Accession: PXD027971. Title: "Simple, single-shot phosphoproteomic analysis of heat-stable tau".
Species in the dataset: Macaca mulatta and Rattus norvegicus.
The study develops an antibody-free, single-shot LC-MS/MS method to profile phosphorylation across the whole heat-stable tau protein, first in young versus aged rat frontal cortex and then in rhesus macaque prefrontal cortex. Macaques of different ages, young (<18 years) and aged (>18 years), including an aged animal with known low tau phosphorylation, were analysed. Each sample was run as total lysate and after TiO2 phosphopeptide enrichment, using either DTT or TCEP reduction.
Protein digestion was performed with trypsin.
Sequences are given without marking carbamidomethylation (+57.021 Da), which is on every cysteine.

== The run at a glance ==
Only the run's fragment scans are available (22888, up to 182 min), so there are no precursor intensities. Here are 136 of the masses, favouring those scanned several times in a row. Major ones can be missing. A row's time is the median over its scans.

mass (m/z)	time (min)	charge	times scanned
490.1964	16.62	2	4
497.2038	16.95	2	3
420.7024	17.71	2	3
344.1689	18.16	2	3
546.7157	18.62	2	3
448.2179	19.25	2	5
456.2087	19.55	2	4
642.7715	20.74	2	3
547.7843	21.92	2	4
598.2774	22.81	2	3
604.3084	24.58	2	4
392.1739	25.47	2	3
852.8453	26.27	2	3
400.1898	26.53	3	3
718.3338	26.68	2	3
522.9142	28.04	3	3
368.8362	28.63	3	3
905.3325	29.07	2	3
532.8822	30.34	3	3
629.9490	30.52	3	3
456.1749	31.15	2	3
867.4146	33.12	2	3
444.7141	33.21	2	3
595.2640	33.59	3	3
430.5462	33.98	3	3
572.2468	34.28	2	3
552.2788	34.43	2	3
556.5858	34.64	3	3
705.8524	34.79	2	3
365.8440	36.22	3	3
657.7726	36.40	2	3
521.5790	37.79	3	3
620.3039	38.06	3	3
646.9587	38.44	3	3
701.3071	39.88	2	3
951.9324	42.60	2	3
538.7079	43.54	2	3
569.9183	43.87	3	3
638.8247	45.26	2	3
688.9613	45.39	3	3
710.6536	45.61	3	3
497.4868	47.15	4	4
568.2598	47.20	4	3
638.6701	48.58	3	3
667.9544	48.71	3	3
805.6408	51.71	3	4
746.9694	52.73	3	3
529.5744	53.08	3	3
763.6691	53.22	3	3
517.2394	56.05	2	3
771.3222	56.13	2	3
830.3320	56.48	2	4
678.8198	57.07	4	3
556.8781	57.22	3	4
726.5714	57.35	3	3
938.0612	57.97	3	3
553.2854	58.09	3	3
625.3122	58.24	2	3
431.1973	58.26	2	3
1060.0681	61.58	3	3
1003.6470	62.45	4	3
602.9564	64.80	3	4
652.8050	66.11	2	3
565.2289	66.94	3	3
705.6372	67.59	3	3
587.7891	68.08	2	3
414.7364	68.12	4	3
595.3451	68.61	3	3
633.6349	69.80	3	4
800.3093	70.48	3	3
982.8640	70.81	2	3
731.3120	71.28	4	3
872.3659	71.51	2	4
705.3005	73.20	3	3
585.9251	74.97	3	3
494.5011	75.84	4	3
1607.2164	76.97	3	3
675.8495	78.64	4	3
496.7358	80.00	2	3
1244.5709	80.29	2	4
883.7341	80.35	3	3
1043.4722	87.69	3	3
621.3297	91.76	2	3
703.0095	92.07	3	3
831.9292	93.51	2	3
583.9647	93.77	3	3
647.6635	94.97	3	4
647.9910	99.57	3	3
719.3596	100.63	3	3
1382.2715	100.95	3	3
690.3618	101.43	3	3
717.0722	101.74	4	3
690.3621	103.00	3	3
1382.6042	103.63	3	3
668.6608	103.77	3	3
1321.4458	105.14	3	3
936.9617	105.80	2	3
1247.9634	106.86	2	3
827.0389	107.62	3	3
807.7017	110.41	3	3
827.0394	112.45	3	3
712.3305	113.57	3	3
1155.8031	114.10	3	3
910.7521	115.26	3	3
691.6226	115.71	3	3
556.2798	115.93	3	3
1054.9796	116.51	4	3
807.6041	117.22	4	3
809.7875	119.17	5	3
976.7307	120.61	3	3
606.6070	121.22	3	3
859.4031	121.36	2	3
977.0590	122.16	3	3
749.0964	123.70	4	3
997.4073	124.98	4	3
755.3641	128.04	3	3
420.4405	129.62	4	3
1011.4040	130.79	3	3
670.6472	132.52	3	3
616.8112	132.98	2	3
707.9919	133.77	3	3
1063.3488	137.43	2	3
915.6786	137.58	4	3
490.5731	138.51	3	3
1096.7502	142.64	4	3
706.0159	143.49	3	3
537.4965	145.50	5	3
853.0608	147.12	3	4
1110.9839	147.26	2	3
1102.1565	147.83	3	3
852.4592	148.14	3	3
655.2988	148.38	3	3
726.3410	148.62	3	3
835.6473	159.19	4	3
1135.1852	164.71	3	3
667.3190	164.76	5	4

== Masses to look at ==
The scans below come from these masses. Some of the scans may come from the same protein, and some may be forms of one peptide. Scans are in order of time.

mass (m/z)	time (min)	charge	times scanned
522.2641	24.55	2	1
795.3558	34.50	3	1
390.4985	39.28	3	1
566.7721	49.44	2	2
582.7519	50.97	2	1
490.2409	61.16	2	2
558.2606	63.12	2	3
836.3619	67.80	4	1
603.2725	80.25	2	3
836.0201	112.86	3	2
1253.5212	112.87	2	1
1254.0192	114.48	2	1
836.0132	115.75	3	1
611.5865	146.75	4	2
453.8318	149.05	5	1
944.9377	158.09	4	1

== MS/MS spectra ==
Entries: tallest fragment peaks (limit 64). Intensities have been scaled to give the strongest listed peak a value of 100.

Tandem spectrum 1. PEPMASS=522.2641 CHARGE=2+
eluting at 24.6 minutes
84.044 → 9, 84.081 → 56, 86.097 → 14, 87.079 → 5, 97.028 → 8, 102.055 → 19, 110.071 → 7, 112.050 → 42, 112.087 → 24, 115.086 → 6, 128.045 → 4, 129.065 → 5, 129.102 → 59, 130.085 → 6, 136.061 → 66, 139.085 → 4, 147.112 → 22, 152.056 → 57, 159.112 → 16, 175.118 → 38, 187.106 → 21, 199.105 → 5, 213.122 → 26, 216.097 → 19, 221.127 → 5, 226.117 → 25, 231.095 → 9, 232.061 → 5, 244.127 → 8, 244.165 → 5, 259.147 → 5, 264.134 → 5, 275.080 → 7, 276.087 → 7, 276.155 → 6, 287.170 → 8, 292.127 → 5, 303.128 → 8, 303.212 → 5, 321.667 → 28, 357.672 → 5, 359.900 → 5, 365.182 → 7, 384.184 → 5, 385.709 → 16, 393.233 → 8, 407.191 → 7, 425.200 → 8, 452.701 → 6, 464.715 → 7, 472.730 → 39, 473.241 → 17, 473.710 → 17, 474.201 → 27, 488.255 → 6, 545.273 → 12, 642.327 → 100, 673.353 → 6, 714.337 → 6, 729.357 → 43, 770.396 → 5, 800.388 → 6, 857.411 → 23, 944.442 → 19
ID: VSGASPGGQQR (confidence 0.99)
Matched peaks: 84.044 Q-NH3 immonium | 112.087 R-NH3 immonium | 159.112 a2 | 175.118 y1 | 187.106 b2 | 216.097 internal SGA | 226.117 b3-H2O | 244.127 b3 | 303.128 internal SGAS | 321.667 y6^2 | 365.182 y7^2 | 384.184 b5-H2O | 472.730 y10^2 | 488.255 y4 | 545.273 y5 | 642.327 y6 | 729.357 y7 | 800.388 y8 | 857.411 y9 | 944.442 y10

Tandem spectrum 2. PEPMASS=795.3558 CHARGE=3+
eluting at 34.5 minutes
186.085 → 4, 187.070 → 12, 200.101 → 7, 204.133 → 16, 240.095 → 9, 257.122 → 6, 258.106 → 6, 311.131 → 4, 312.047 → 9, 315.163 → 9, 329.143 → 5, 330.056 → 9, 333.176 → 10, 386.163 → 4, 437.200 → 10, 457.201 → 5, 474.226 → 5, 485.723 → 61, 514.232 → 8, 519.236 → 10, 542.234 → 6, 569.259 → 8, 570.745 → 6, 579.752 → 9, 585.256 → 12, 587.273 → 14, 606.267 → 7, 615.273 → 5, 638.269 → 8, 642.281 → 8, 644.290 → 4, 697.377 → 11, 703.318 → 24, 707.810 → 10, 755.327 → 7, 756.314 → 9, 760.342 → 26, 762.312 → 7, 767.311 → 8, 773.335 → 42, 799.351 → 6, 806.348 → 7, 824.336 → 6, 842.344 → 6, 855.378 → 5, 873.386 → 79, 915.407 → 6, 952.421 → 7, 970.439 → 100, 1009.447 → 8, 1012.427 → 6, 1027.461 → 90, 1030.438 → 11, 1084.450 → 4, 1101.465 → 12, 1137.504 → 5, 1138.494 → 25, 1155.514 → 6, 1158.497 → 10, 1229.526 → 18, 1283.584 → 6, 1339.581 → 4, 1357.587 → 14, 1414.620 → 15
ID: GETGNKGEP[Oxidation]GSAGAQGPP[Oxidation]GPSGEEGK (confidence 0.70)
Matched peaks: 186.085 internal QG | 187.070 b2 | 200.101 internal AQ | 204.133 y2 | 240.095 internal P[Oxidation]GS-H2O | 257.122 internal GAQ | 258.106 internal P[Oxidation]GS | 315.163 y3-H2O | 329.143 internal P[Oxidation]GSA | 333.176 y3 | 386.163 internal P[Oxidation]GSAG | 437.200 y9^2 | 457.201 internal P[Oxidation]GSAGA | 485.723 y10^2 | 514.232 y11^2 | 519.236 y5 | 542.234 b12-H2O^2 | 569.259 b6-H2O | 570.745 b13-H2O^2 | 579.752 b13^2 | 587.273 b6 | 606.267 y6 | 615.273 b14^2 | 644.290 b7 | 703.318 y7 | 707.810 b16^2 | 755.327 b8-H2O | 756.314 b8-NH3 | 760.342 y8 | 773.335 b8 | 806.348 y18^2 | 855.378 y9-H2O | 873.386 y9 | 952.421 y10-H2O | 970.439 y10 | 1009.447 y11-H2O | 1012.427 b11-H2O | 1027.461 y11 | 1030.438 b11 | 1084.450 b12-NH3 | 1101.465 b12 | 1137.504 y12-H2O | 1138.494 y12-NH3 | 1155.514 y12 | 1158.497 b13 | 1229.526 b14 | 1283.584 y14 | 1339.581 b15-H2O | 1357.587 b15 | 1414.620 b16

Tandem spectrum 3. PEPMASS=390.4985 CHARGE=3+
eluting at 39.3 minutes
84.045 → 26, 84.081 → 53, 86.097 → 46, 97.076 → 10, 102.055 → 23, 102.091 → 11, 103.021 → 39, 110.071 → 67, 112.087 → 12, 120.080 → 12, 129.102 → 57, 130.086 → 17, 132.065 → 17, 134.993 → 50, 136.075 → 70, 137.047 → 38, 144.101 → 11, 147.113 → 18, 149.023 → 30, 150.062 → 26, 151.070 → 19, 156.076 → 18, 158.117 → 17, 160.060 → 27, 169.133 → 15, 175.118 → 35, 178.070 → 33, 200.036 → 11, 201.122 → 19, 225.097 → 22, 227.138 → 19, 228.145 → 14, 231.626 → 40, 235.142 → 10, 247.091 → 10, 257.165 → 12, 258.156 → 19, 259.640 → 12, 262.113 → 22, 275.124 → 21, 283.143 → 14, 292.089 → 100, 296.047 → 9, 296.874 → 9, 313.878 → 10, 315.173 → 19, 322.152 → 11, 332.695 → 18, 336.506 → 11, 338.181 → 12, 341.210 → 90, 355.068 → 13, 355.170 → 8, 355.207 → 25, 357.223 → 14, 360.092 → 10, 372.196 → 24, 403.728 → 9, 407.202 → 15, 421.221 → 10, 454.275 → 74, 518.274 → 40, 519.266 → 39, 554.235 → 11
ID: HSIS[Phospho]M[Oxidation]PVM[Oxidation]R (confidence 0.95)
Matched peaks: 86.097 L/I immonium | 110.071 H immonium | 112.087 R-NH3 immonium | 175.118 y1 | 225.097 b2 | 258.156 y2-CH4SO | 259.640 y4^2 | 322.152 y2 | 338.181 b3 | 357.223 y3-CH4SO | 407.202 b4-H3PO4 | 421.221 y3 | 454.275 y4-CH4SO | 518.274 y4 | 554.235 b5-H3PO4

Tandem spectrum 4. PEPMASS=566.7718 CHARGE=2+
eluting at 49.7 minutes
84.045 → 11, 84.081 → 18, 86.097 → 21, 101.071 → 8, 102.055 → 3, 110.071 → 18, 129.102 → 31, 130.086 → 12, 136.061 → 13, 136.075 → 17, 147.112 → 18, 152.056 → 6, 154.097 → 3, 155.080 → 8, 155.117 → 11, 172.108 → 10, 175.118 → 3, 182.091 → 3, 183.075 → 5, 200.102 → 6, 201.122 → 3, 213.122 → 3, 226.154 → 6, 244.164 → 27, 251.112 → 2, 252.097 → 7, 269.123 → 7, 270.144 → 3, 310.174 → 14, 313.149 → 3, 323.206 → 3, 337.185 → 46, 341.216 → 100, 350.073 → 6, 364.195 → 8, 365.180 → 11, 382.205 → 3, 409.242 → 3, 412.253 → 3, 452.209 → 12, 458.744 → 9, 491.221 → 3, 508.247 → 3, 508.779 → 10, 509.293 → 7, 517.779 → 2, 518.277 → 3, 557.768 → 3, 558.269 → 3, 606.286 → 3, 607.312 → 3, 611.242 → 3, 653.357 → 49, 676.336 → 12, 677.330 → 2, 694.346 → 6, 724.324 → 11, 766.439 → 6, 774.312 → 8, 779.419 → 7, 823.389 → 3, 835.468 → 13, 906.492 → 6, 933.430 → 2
ID: QAS[Phospho]ISGPAPPK (confidence 0.99)
Matched peaks: 84.045 Q-NH3 immonium | 84.081 K-NH3 immonium | 86.097 L/I immonium | 101.071 a1 | 129.102 y1-H2O | 130.086 y1-NH3 | 147.112 y1 | 155.080 internal GP | 172.108 a2 | 182.091 b2-H2O | 183.075 b2-NH3 | 200.102 b2 | 201.122 internal IS | 226.154 y2-H2O | 244.164 y2 | 269.123 b3-H3PO4 | 313.149 internal SGPA | 323.206 y3-H2O | 341.216 y3 | 350.073 b3-NH3 | 382.205 b4-H3PO4 | 412.253 y4 | 517.779 parent-H3PO4^2 | 518.277 parent-H3PO4^2 isotope | 557.768 parent-H2O^2 | 558.269 parent-H2O^2 isotope | 653.357 y7 | 694.346 b8-H3PO4 | 766.439 y8 | 774.312 b8-H2O | 835.468 y9-H3PO4 | 906.492 y10-H3PO4 | 933.430 y9
Further peaks fit a co-eluting peptide: TDHGAEIVYK/2 at m/z 566.79, with 310.174 y2 | 409.242 y3 | 611.242 b6 | 724.324 b7 | 823.389 b8

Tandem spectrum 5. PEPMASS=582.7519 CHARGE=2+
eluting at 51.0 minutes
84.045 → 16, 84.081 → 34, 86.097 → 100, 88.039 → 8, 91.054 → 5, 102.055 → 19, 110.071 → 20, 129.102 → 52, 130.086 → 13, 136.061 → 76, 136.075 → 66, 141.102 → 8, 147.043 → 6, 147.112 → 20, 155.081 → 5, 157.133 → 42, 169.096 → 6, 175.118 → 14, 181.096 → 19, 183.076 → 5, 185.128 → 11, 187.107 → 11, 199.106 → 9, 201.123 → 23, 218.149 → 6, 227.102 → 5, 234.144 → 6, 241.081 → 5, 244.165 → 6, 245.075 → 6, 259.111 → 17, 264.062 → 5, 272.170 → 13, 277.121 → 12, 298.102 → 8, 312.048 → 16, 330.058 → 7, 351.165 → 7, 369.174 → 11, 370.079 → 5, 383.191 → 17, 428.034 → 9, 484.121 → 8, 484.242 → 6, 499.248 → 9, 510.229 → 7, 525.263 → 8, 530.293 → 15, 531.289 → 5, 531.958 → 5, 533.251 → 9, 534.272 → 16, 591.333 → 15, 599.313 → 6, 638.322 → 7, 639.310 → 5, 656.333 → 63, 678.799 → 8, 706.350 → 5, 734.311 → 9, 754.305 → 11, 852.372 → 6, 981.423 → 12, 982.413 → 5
ID: [Gln->pyro-Glu]-QADIGS[Phospho]PTNAK (confidence 0.99)
Matched peaks: 84.045 a1 | 84.081 K-NH3 immonium | 86.097 L/I immonium | 88.039 D immonium | 129.102 y1-H2O | 130.086 y1-NH3 | 147.112 y1 | 155.081 a2 | 183.076 b2 | 201.123 y2-NH3 | 218.149 y2 | 298.102 b3 | 530.293 y5 | 599.313 y6-H3PO4 | 656.333 y7-H3PO4 | 754.305 y7 | 982.413 y9

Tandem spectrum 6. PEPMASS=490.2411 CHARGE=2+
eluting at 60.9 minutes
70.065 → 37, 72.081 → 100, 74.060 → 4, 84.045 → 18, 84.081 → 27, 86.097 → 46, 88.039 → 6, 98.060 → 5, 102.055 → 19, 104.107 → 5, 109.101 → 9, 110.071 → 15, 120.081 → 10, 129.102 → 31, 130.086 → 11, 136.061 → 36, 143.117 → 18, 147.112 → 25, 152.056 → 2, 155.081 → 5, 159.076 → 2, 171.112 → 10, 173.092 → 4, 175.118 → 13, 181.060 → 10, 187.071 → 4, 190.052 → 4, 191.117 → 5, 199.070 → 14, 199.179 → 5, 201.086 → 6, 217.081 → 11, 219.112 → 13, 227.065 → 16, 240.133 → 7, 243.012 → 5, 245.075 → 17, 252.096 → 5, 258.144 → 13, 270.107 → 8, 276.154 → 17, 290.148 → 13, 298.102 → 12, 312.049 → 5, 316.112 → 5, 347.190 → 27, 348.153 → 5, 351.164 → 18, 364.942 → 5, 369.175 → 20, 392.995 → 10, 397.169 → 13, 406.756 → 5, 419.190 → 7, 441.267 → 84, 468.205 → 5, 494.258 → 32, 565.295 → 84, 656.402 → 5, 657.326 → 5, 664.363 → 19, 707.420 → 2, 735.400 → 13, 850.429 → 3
ID: EDAVAFAEK (confidence 0.99)
Matched peaks: 72.081 V immonium | 84.045 E-H2O immonium | 84.081 K-NH3 immonium | 88.039 D immonium | 102.055 a1 | 120.081 F immonium | 129.102 y1-H2O | 130.086 y1-NH3 | 143.117 internal AV-CO | 147.112 y1 | 159.076 internal DA-CO | 171.112 internal AV | 173.092 internal AE-CO | 187.071 internal DA | 191.117 internal AF-CO | 201.086 internal AE | 217.081 a2 | 219.112 internal AF | 227.065 b2-H2O | 245.075 b2 | 258.144 y2-H2O | 276.154 y2 | 290.148 internal AFA | 298.102 b3-H2O | 316.112 b3 | 347.190 y3 | 348.153 internal FAE | 397.169 b4-H2O | 419.190 internal AFAE | 468.205 b5-H2O | 494.258 y4 | 565.295 y5 | 664.363 y6 | 735.400 y7 | 850.429 y8

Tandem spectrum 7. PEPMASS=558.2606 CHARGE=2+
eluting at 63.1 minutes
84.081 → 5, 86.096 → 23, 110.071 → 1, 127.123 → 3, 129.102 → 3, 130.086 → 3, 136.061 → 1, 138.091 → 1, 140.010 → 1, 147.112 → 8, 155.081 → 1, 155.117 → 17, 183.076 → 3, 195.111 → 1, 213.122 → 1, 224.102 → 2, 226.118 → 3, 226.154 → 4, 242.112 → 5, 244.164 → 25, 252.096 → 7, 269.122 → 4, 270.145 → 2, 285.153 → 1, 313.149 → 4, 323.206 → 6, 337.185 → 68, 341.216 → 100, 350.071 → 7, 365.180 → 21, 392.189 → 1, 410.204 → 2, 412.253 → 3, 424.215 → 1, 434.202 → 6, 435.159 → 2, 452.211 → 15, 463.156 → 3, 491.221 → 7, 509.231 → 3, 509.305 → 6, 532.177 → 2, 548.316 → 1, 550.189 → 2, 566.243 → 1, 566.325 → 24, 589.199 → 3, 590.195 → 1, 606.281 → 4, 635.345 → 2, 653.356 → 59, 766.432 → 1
Compared with scan 4, the neutral mass is about 17.02 Da lighter. Recurring here: scan 4's y1, y2, y3, y4 and y7. Shifted by that mass: that scan's b2 to 183.076.
ID: [Gln->pyro-Glu]-QAS[Phospho]ISGPAPPK (confidence 0.99)
Matched peaks: 84.081 K-NH3 immonium | 86.096 L/I immonium | 129.102 y1-H2O | 130.086 y1-NH3 | 147.112 y1 | 155.081 a2 | 183.076 b2 | 195.111 internal PP | 224.102 internal SGP-H2O | 226.118 internal GPA | 226.154 y2-H2O | 242.112 internal SGP | 244.164 y2 | 252.096 b3-H3PO4 | 313.149 internal SGPA | 323.206 y3-H2O | 341.216 y3 | 350.071 b3 | 365.180 b4-H3PO4 | 412.253 y4 | 435.159 a4 | 452.211 b5-H3PO4 | 463.156 b4 | 509.231 b6-H3PO4 | 509.305 y5 | 532.177 b5-H2O | 550.189 b5 | 566.325 y6 | 589.199 b6-H2O | 606.281 b7-H3PO4 | 635.345 y7-H2O | 653.356 y7

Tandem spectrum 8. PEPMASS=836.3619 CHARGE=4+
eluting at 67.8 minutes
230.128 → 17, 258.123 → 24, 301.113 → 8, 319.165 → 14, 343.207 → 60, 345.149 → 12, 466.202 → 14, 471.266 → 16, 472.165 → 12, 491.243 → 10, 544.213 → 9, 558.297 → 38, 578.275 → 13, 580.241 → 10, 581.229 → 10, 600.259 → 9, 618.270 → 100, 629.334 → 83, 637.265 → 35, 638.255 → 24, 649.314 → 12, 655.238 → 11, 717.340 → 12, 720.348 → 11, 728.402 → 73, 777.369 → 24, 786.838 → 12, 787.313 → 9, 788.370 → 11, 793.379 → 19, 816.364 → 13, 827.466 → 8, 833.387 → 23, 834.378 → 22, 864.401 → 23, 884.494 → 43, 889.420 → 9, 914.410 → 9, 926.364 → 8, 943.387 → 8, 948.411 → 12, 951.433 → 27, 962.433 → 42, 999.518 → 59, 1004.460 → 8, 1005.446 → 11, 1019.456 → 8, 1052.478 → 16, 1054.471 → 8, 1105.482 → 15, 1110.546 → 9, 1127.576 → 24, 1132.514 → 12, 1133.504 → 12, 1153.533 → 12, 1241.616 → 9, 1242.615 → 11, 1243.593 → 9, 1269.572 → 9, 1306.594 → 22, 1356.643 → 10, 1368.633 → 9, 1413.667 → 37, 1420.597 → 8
ID: HAEQNGPVDGQGDNPGTQAAEHGADTAVPSDGDK (confidence 0.90)
Matched peaks: 301.113 internal DGQ | 319.165 y3 | 466.202 b4 | 472.165 internal PSDGD | 580.241 b5 | 600.259 y6-H2O | 618.270 y6 | 637.265 b6 | 717.340 y7 | 788.370 y8 | 816.364 b8-NH3 | 833.387 b8 | 889.420 y9 | 948.411 b9 | 962.433 y20^2 | 1004.460 y10 | 1005.446 b10 | 1019.456 y21^2 | 1105.482 y23^2 | 1132.514 y12 | 1133.504 b11 | 1269.572 y13

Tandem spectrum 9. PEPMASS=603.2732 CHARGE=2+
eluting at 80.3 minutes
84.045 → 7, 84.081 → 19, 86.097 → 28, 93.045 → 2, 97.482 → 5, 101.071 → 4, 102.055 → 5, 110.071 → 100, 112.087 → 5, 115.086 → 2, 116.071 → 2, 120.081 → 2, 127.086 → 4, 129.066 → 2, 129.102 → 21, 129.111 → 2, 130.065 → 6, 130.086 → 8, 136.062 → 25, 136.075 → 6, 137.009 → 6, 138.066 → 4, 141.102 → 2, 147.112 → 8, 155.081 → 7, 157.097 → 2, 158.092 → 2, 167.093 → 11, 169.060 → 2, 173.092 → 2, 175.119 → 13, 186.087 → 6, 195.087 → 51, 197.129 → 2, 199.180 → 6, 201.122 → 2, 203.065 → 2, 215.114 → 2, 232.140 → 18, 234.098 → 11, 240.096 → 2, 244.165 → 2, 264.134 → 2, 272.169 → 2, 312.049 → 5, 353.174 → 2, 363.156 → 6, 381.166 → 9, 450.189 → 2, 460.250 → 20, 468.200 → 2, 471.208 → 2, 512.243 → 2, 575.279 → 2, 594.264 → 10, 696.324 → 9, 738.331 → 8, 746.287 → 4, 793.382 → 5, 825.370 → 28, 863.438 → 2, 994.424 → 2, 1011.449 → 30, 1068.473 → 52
ID: HGWSYDVEGR (confidence 0.99)
Matched peaks: 84.045 E-H2O immonium | 102.055 E immonium | 110.071 H immonium | 112.087 R-NH3 immonium | 136.075 Y immonium | 158.092 y1-NH3 | 167.093 a2 | 175.119 y1 | 195.087 b2 | 215.114 y2-NH3 | 232.140 y2 | 353.174 a3 | 363.156 b3-H2O | 381.166 b3 | 450.189 b4-H2O | 460.250 y4 | 468.200 b4 | 575.279 y5 | 594.264 parent-H2O^2 | 746.287 b6 | 825.370 y7 | 994.424 y8-NH3 | 1011.449 y8 | 1068.473 y9

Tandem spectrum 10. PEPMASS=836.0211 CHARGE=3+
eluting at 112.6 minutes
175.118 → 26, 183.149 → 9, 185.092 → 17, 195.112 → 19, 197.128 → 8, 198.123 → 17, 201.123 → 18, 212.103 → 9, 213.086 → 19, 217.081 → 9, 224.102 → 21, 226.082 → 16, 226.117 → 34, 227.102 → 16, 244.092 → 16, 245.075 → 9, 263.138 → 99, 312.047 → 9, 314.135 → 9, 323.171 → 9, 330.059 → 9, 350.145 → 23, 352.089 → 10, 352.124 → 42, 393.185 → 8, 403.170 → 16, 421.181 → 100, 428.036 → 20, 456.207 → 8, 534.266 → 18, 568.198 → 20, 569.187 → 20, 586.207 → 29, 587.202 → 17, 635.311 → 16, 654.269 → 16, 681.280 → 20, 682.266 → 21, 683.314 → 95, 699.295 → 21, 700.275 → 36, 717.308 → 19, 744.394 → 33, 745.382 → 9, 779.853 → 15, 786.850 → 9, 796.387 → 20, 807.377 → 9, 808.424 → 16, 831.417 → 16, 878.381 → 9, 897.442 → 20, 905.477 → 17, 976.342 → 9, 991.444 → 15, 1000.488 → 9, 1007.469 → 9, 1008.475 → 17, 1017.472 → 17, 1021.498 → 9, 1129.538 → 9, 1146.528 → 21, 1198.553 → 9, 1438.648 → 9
ID: ENGSDTLPSS[Phospho]PGSGDQTLPDHAPF (confidence 0.75); ENGSDTLPS[Phospho]SPGSGDQTLPDHAPF (confidence 0.10)
Same sequence; the site is what is uncertain.
Matched peaks, taking the likeliest candidate: 226.082 b2-H2O | 244.092 b2 | 263.138 y2 | 350.145 internal PDH | 352.089 internal PSS[Phospho] | 421.181 internal PDHA | 586.207 b6-H2O | 587.202 b6-NH3 | 683.314 y6 | 699.295 b7-H2O | 700.275 b7-NH3 | 717.308 b7 | 796.387 y7 | 897.442 y8 | 1008.475 y9-NH3 | 1438.648 y14

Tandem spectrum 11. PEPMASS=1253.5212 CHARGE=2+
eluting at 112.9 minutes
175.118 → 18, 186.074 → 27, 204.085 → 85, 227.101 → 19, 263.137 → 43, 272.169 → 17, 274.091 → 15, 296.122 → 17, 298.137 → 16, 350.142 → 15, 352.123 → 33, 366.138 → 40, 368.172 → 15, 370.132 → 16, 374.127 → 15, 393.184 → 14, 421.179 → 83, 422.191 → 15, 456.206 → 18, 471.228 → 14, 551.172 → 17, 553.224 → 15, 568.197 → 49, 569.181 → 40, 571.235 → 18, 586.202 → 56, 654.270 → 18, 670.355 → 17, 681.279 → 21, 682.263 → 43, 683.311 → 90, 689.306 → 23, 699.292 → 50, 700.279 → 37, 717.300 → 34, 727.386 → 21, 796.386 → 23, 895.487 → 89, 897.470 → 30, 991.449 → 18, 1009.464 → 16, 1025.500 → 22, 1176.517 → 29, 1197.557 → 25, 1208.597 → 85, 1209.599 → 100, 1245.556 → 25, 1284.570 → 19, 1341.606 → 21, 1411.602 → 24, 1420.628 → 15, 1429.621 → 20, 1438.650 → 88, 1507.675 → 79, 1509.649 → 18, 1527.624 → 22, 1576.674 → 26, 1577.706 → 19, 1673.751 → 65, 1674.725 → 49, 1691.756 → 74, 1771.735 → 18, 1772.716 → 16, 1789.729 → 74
ID: ENGSDTLPSS[Phospho]PGSGDQTLPDHAPF (confidence 0.90)
Matched peaks: 263.137 y2 | 350.142 internal PDH | 370.132 b4-H2O | 374.127 internal NGSD | 421.179 internal PDHA | 471.228 y4 | 586.202 b6-H2O | 683.311 y6 | 689.306 a7 | 699.292 b7-H2O | 700.279 b7-NH3 | 717.300 b7 | 796.386 y7 | 1025.500 y9 | 1197.557 y11 | 1284.570 y12 | 1341.606 y13 | 1420.628 y14-H2O | 1438.650 y14 | 1507.675 y15-H3PO4 | 1691.756 y17-H3PO4 | 1771.735 y17-H2O | 1772.716 y17-NH3 | 1789.729 y17

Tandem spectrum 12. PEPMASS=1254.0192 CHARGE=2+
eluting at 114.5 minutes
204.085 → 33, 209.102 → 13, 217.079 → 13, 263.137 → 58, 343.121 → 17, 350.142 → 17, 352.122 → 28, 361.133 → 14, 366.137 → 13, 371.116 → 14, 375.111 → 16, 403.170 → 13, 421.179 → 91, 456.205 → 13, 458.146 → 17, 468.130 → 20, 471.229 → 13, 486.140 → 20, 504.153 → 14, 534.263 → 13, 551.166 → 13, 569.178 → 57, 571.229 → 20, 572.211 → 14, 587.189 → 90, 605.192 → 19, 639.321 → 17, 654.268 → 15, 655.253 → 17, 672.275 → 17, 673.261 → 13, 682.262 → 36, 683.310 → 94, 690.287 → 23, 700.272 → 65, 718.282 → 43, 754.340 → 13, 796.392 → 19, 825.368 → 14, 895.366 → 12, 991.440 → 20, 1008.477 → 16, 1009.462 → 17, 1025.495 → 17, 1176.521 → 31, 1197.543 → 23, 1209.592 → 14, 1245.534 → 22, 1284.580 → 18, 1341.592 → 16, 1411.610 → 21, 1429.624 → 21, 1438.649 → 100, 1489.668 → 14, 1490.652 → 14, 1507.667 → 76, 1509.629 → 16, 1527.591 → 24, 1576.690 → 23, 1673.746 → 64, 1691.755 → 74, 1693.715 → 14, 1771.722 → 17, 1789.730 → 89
Compared with scan 11, this peptide measures about 1.00 Da heavier. Recurring here: scan 11's y6, y7, y9, y11, y12, y13, y14 and y17. Moved by the same mass: scan 11's b7 to 718.282.
ID: EN[Deamidated]GSDTLPS[Phospho]SPGSGDQTLPDHAPF (confidence 0.90)
Matched peaks: 209.102 internal HA | 217.079 a2 | 263.137 y2 | 350.142 internal PDH | 361.133 internal GSDT | 371.116 b4-H2O | 375.111 internal N[Deamidated]GSD | 421.179 internal PDHA | 471.229 y4 | 486.140 b5-H2O | 504.153 b5 | 587.189 b6-H2O | 683.310 y6 | 690.287 a7 | 700.272 b7-H2O | 718.282 b7 | 754.340 y15-H2O^2 | 796.392 y7 | 895.366 y17^2 | 1008.477 y9-NH3 | 1025.495 y9 | 1197.543 y11 | 1284.580 y12 | 1341.592 y13 | 1438.649 y14 | 1507.667 y15-H2O | 1691.755 y17-H3PO4 | 1771.722 y17-H2O | 1789.730 y17

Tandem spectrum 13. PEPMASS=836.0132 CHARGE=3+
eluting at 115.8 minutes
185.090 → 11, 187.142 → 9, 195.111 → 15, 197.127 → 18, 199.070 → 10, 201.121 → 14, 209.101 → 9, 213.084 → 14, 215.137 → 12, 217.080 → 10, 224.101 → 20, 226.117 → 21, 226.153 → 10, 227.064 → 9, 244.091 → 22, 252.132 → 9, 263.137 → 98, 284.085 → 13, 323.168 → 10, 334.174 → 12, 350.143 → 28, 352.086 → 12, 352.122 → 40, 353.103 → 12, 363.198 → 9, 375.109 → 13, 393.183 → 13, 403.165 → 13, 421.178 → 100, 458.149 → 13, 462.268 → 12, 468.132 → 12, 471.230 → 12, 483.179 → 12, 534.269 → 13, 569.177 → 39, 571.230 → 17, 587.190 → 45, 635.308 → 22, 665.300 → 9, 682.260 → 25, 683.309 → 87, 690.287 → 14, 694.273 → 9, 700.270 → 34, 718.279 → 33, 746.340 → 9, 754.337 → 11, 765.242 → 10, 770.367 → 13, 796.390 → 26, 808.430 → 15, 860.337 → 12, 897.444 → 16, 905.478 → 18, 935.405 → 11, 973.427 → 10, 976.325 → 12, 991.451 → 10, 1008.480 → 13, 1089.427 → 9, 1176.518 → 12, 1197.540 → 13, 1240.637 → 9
The same neutral mass as scan 11, in a different charge state, but 3 min later. Shared peaks include scan 11's y2, y4, y6, y7 and y11.
ID: ENGSDTLPSS[Phospho]PGSGDQTLPDHAPF (confidence 0.80); ENGSDTLPSSPGS[Phospho]GDQTLPDHAPF (confidence 0.05)
Same sequence; the site is what is uncertain.
Matched peaks, taking the likeliest candidate: 227.064 b2-NH3 | 244.091 b2 | 263.137 y2 | 284.085 b3-NH3 | 334.174 y3 | 350.143 internal PDH | 352.086 internal PSS[Phospho] | 421.178 internal PDHA | 471.230 y4 | 587.190 b6-NH3 | 665.300 y6-H2O | 683.309 y6 | 700.270 b7-NH3 | 754.337 y15-H3PO4^2 | 796.390 y7 | 897.444 y8 | 1008.480 y9-NH3 | 1197.540 y11

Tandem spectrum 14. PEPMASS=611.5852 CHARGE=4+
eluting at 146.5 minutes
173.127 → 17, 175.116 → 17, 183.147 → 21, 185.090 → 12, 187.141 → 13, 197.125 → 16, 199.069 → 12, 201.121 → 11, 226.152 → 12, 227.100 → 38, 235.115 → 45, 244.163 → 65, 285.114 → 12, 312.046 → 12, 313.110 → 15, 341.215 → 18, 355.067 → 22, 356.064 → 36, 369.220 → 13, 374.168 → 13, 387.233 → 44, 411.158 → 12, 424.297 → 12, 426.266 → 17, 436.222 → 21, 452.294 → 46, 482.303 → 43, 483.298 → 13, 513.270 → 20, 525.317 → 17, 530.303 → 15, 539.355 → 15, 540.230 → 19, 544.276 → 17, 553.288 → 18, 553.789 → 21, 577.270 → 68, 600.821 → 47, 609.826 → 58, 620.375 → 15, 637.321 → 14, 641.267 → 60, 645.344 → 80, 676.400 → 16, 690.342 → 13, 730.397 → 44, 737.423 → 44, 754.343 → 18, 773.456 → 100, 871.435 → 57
ID: RVPVPTSHSGSLALGLPHLLS[Phospho]PK (confidence 0.99)
Matched peaks: 173.127 internal SL-CO | 197.125 internal VP | 201.121 internal SL | 226.152 y2-H2O | 235.115 internal PH | 244.163 y2 | 369.220 b7^2 | 387.233 y7-H3PO4^2 | 411.158 y3 | 424.297 a4 | 426.266 y4-H3PO4 | 436.222 y7^2 | 452.294 b4 | 539.355 y5-H3PO4 | 544.276 b11-H2O^2 | 553.288 b11^2 | 553.789 b11^2 isotope | 600.821 b12-H2O^2 | 609.826 b12^2 | 637.321 y5 | 645.344 b13^2 | 676.400 y6-H3PO4 | 730.397 b15^2 | 737.423 b7 | 773.456 y7-H3PO4 | 871.435 y7

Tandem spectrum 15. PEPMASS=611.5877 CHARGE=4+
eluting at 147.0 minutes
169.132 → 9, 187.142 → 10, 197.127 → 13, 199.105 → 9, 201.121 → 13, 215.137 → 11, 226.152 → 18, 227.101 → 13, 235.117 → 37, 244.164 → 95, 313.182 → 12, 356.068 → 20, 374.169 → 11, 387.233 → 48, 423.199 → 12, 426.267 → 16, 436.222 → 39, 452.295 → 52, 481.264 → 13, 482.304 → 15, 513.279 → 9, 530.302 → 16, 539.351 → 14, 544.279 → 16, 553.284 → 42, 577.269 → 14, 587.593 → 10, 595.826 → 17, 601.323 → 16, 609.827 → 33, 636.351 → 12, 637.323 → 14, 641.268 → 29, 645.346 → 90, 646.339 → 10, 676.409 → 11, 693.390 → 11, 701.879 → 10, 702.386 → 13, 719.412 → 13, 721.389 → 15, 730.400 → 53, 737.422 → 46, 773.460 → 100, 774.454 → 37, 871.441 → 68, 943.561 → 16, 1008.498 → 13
Same precursor as scan 14. Recurring here: scan 14's b11^2, b12^2, b13^2, b15^2, y2, y5, y7 and y7^2.
ID: RVPVPTSHSGSLALGLPHLLS[Phospho]PK (confidence 0.99)
Matched peaks: 169.132 internal VP-CO | 197.127 internal VP | 199.105 internal PT | 201.121 internal SL | 226.152 y2-H2O | 235.117 internal PH | 244.164 y2 | 313.182 y3-H3PO4 | 387.233 y7-H3PO4^2 | 426.267 y4-H3PO4 | 436.222 y7^2 | 452.295 b4 | 481.264 b9^2 | 539.351 y5-H3PO4 | 544.279 b11-H2O^2 | 553.284 b11^2 | 601.323 b12-NH3^2 | 609.827 b12^2 | 636.351 b13-H2O^2 | 637.323 y5 | 645.346 b13^2 | 676.409 y6-H3PO4 | 701.879 b14^2 | 702.386 b14^2 isotope | 719.412 b7-H2O | 721.389 b15-H2O^2 | 730.400 b15^2 | 737.422 b7 | 773.460 y7-H3PO4 | 871.441 y7 | 943.561 y9-H3PO4

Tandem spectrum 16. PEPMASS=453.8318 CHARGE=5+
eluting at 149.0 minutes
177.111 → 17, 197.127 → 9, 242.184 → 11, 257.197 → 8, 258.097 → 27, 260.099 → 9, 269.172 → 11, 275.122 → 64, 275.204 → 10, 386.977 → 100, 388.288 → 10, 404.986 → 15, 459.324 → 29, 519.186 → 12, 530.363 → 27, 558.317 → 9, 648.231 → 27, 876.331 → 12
ID: CKIVGEQALQASEPS[Phospho]QALKK (confidence 0.30); CKIVGEQALQAS[Phospho]EPSQALKK (confidence 0.25)
Same sequence; the site is what is uncertain.
Matched peaks, taking the likeliest candidate: 257.197 y2-H2O | 275.204 y2 | 388.288 y3 | 459.324 y4 | 558.317 b5

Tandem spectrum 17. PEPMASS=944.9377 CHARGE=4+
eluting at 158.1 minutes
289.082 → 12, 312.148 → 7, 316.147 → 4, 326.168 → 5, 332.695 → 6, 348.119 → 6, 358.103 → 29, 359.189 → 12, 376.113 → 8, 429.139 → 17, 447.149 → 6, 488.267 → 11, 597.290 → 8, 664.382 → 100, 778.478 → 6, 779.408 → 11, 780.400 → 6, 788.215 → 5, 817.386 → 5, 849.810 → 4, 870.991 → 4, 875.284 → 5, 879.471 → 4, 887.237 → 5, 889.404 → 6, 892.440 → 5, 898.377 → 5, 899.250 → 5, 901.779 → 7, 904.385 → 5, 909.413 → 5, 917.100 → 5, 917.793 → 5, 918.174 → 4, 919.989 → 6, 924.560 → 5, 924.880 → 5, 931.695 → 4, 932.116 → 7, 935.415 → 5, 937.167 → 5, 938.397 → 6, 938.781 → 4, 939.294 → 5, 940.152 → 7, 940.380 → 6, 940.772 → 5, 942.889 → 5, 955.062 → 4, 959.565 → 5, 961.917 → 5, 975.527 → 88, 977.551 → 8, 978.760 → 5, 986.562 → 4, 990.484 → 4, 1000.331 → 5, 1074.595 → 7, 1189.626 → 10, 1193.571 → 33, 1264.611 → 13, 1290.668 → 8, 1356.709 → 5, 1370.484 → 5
ID: [Acetyl]-MDSASQDINLNS[Phospho]PNKGVLSDFMTDVPVDPGVVHR (confidence 0.70); [Acetyl]-MDSASQDINLNSPNKGVLS[Phospho]DFMTDVPVDPGVVHR (confidence 0.15)
Same sequence; the site is what is uncertain.
Matched peaks, taking the likeliest candidate: 289.082 b2 | 316.147 internal LSD | 332.695 y6^2 | 348.119 a3 | 358.103 b3-H2O | 376.113 b3 | 429.139 b4-H2O | 447.149 b4 | 488.267 y9^2 | 664.382 y6 | 779.408 y7 | 938.397 b17-H2O^2 | 975.527 y9 | 1074.595 y10 | 1189.626 y11 | 1290.668 y12

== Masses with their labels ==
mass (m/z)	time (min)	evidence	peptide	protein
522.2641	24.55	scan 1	VSGASPGGQQR	Syn1
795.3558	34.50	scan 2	GETGNKGEP[Oxidation]GSAGAQGPP[Oxidation]GPSGEEGK (uncertain)	Col1a2, if the peptide is right
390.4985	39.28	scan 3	HSIS[Phospho]M[Oxidation]PVM[Oxidation]R	Tpd52l2
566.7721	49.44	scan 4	QAS[Phospho]ISGPAPPK	Syn1
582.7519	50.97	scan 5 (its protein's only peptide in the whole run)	[Gln->pyro-Glu]-QADIGS[Phospho]PTNAK	Synpo2 (rests on one peptide)
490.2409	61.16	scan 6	EDAVAFAEK	Ndufs4
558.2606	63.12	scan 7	[Gln->pyro-Glu]-QAS[Phospho]ISGPAPPK	Syn1
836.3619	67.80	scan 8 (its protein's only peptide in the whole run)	HAEQNGPVDGQGDNPGTQAAEHGADTAVPSDGDK	Hspa4 (rests on one peptide)
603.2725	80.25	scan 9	HGWSYDVEGR	Ndufs4
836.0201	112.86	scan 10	ENGSDTLPSS[Phospho]PGSGDQTLPDHAPF (site uncertain)	Tpd52l2
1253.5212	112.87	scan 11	ENGSDTLPSS[Phospho]PGSGDQTLPDHAPF	Tpd52l2
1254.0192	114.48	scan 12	EN[Deamidated]GSDTLPS[Phospho]SPGSGDQTLPDHAPF	Tpd52l2
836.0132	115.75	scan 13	ENGSDTLPSS[Phospho]PGSGDQTLPDHAPF (site uncertain)	Tpd52l2
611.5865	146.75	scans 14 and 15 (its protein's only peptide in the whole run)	RVPVPTSHSGSLALGLPHLLS[Phospho]PK	Ccdc28b (rests on one peptide)
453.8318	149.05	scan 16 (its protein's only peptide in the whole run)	CKIVGEQALQASEPS[Phospho]QALKK (only a guess)	DNA polymerase kappa (A0A158UYG2), if the peptide is right (rests on one peptide)
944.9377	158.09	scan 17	[Acetyl]-MDSASQDINLNS[Phospho]PNKGVLSDFMTDVPVDPGVVHR (site uncertain)	Tpd52l2

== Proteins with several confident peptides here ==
- Scans 1, 4 and 7: 2 peptides of Synapsin-1 (Syn1, P09951, Rattus norvegicus). These scans cover residues 564-585 of its 704 residues.
- Scans 3, 10, 11, 12, 13 and 17: 3 peptides of Tumor protein D54 (Tpd52l2, Q6PCT3, Rattus norvegicus). These scans cover residues 1-34, 165-173 and 197-220 of its 220 residues.
- Scans 6 and 9: 2 peptides of NADH dehydrogenase [ubiquinone] iron-sulfur protein 4, mitochondrial (Ndufs4, Q5XIF3, Rattus norvegicus). These scans cover residues 132-150 of its 175 residues.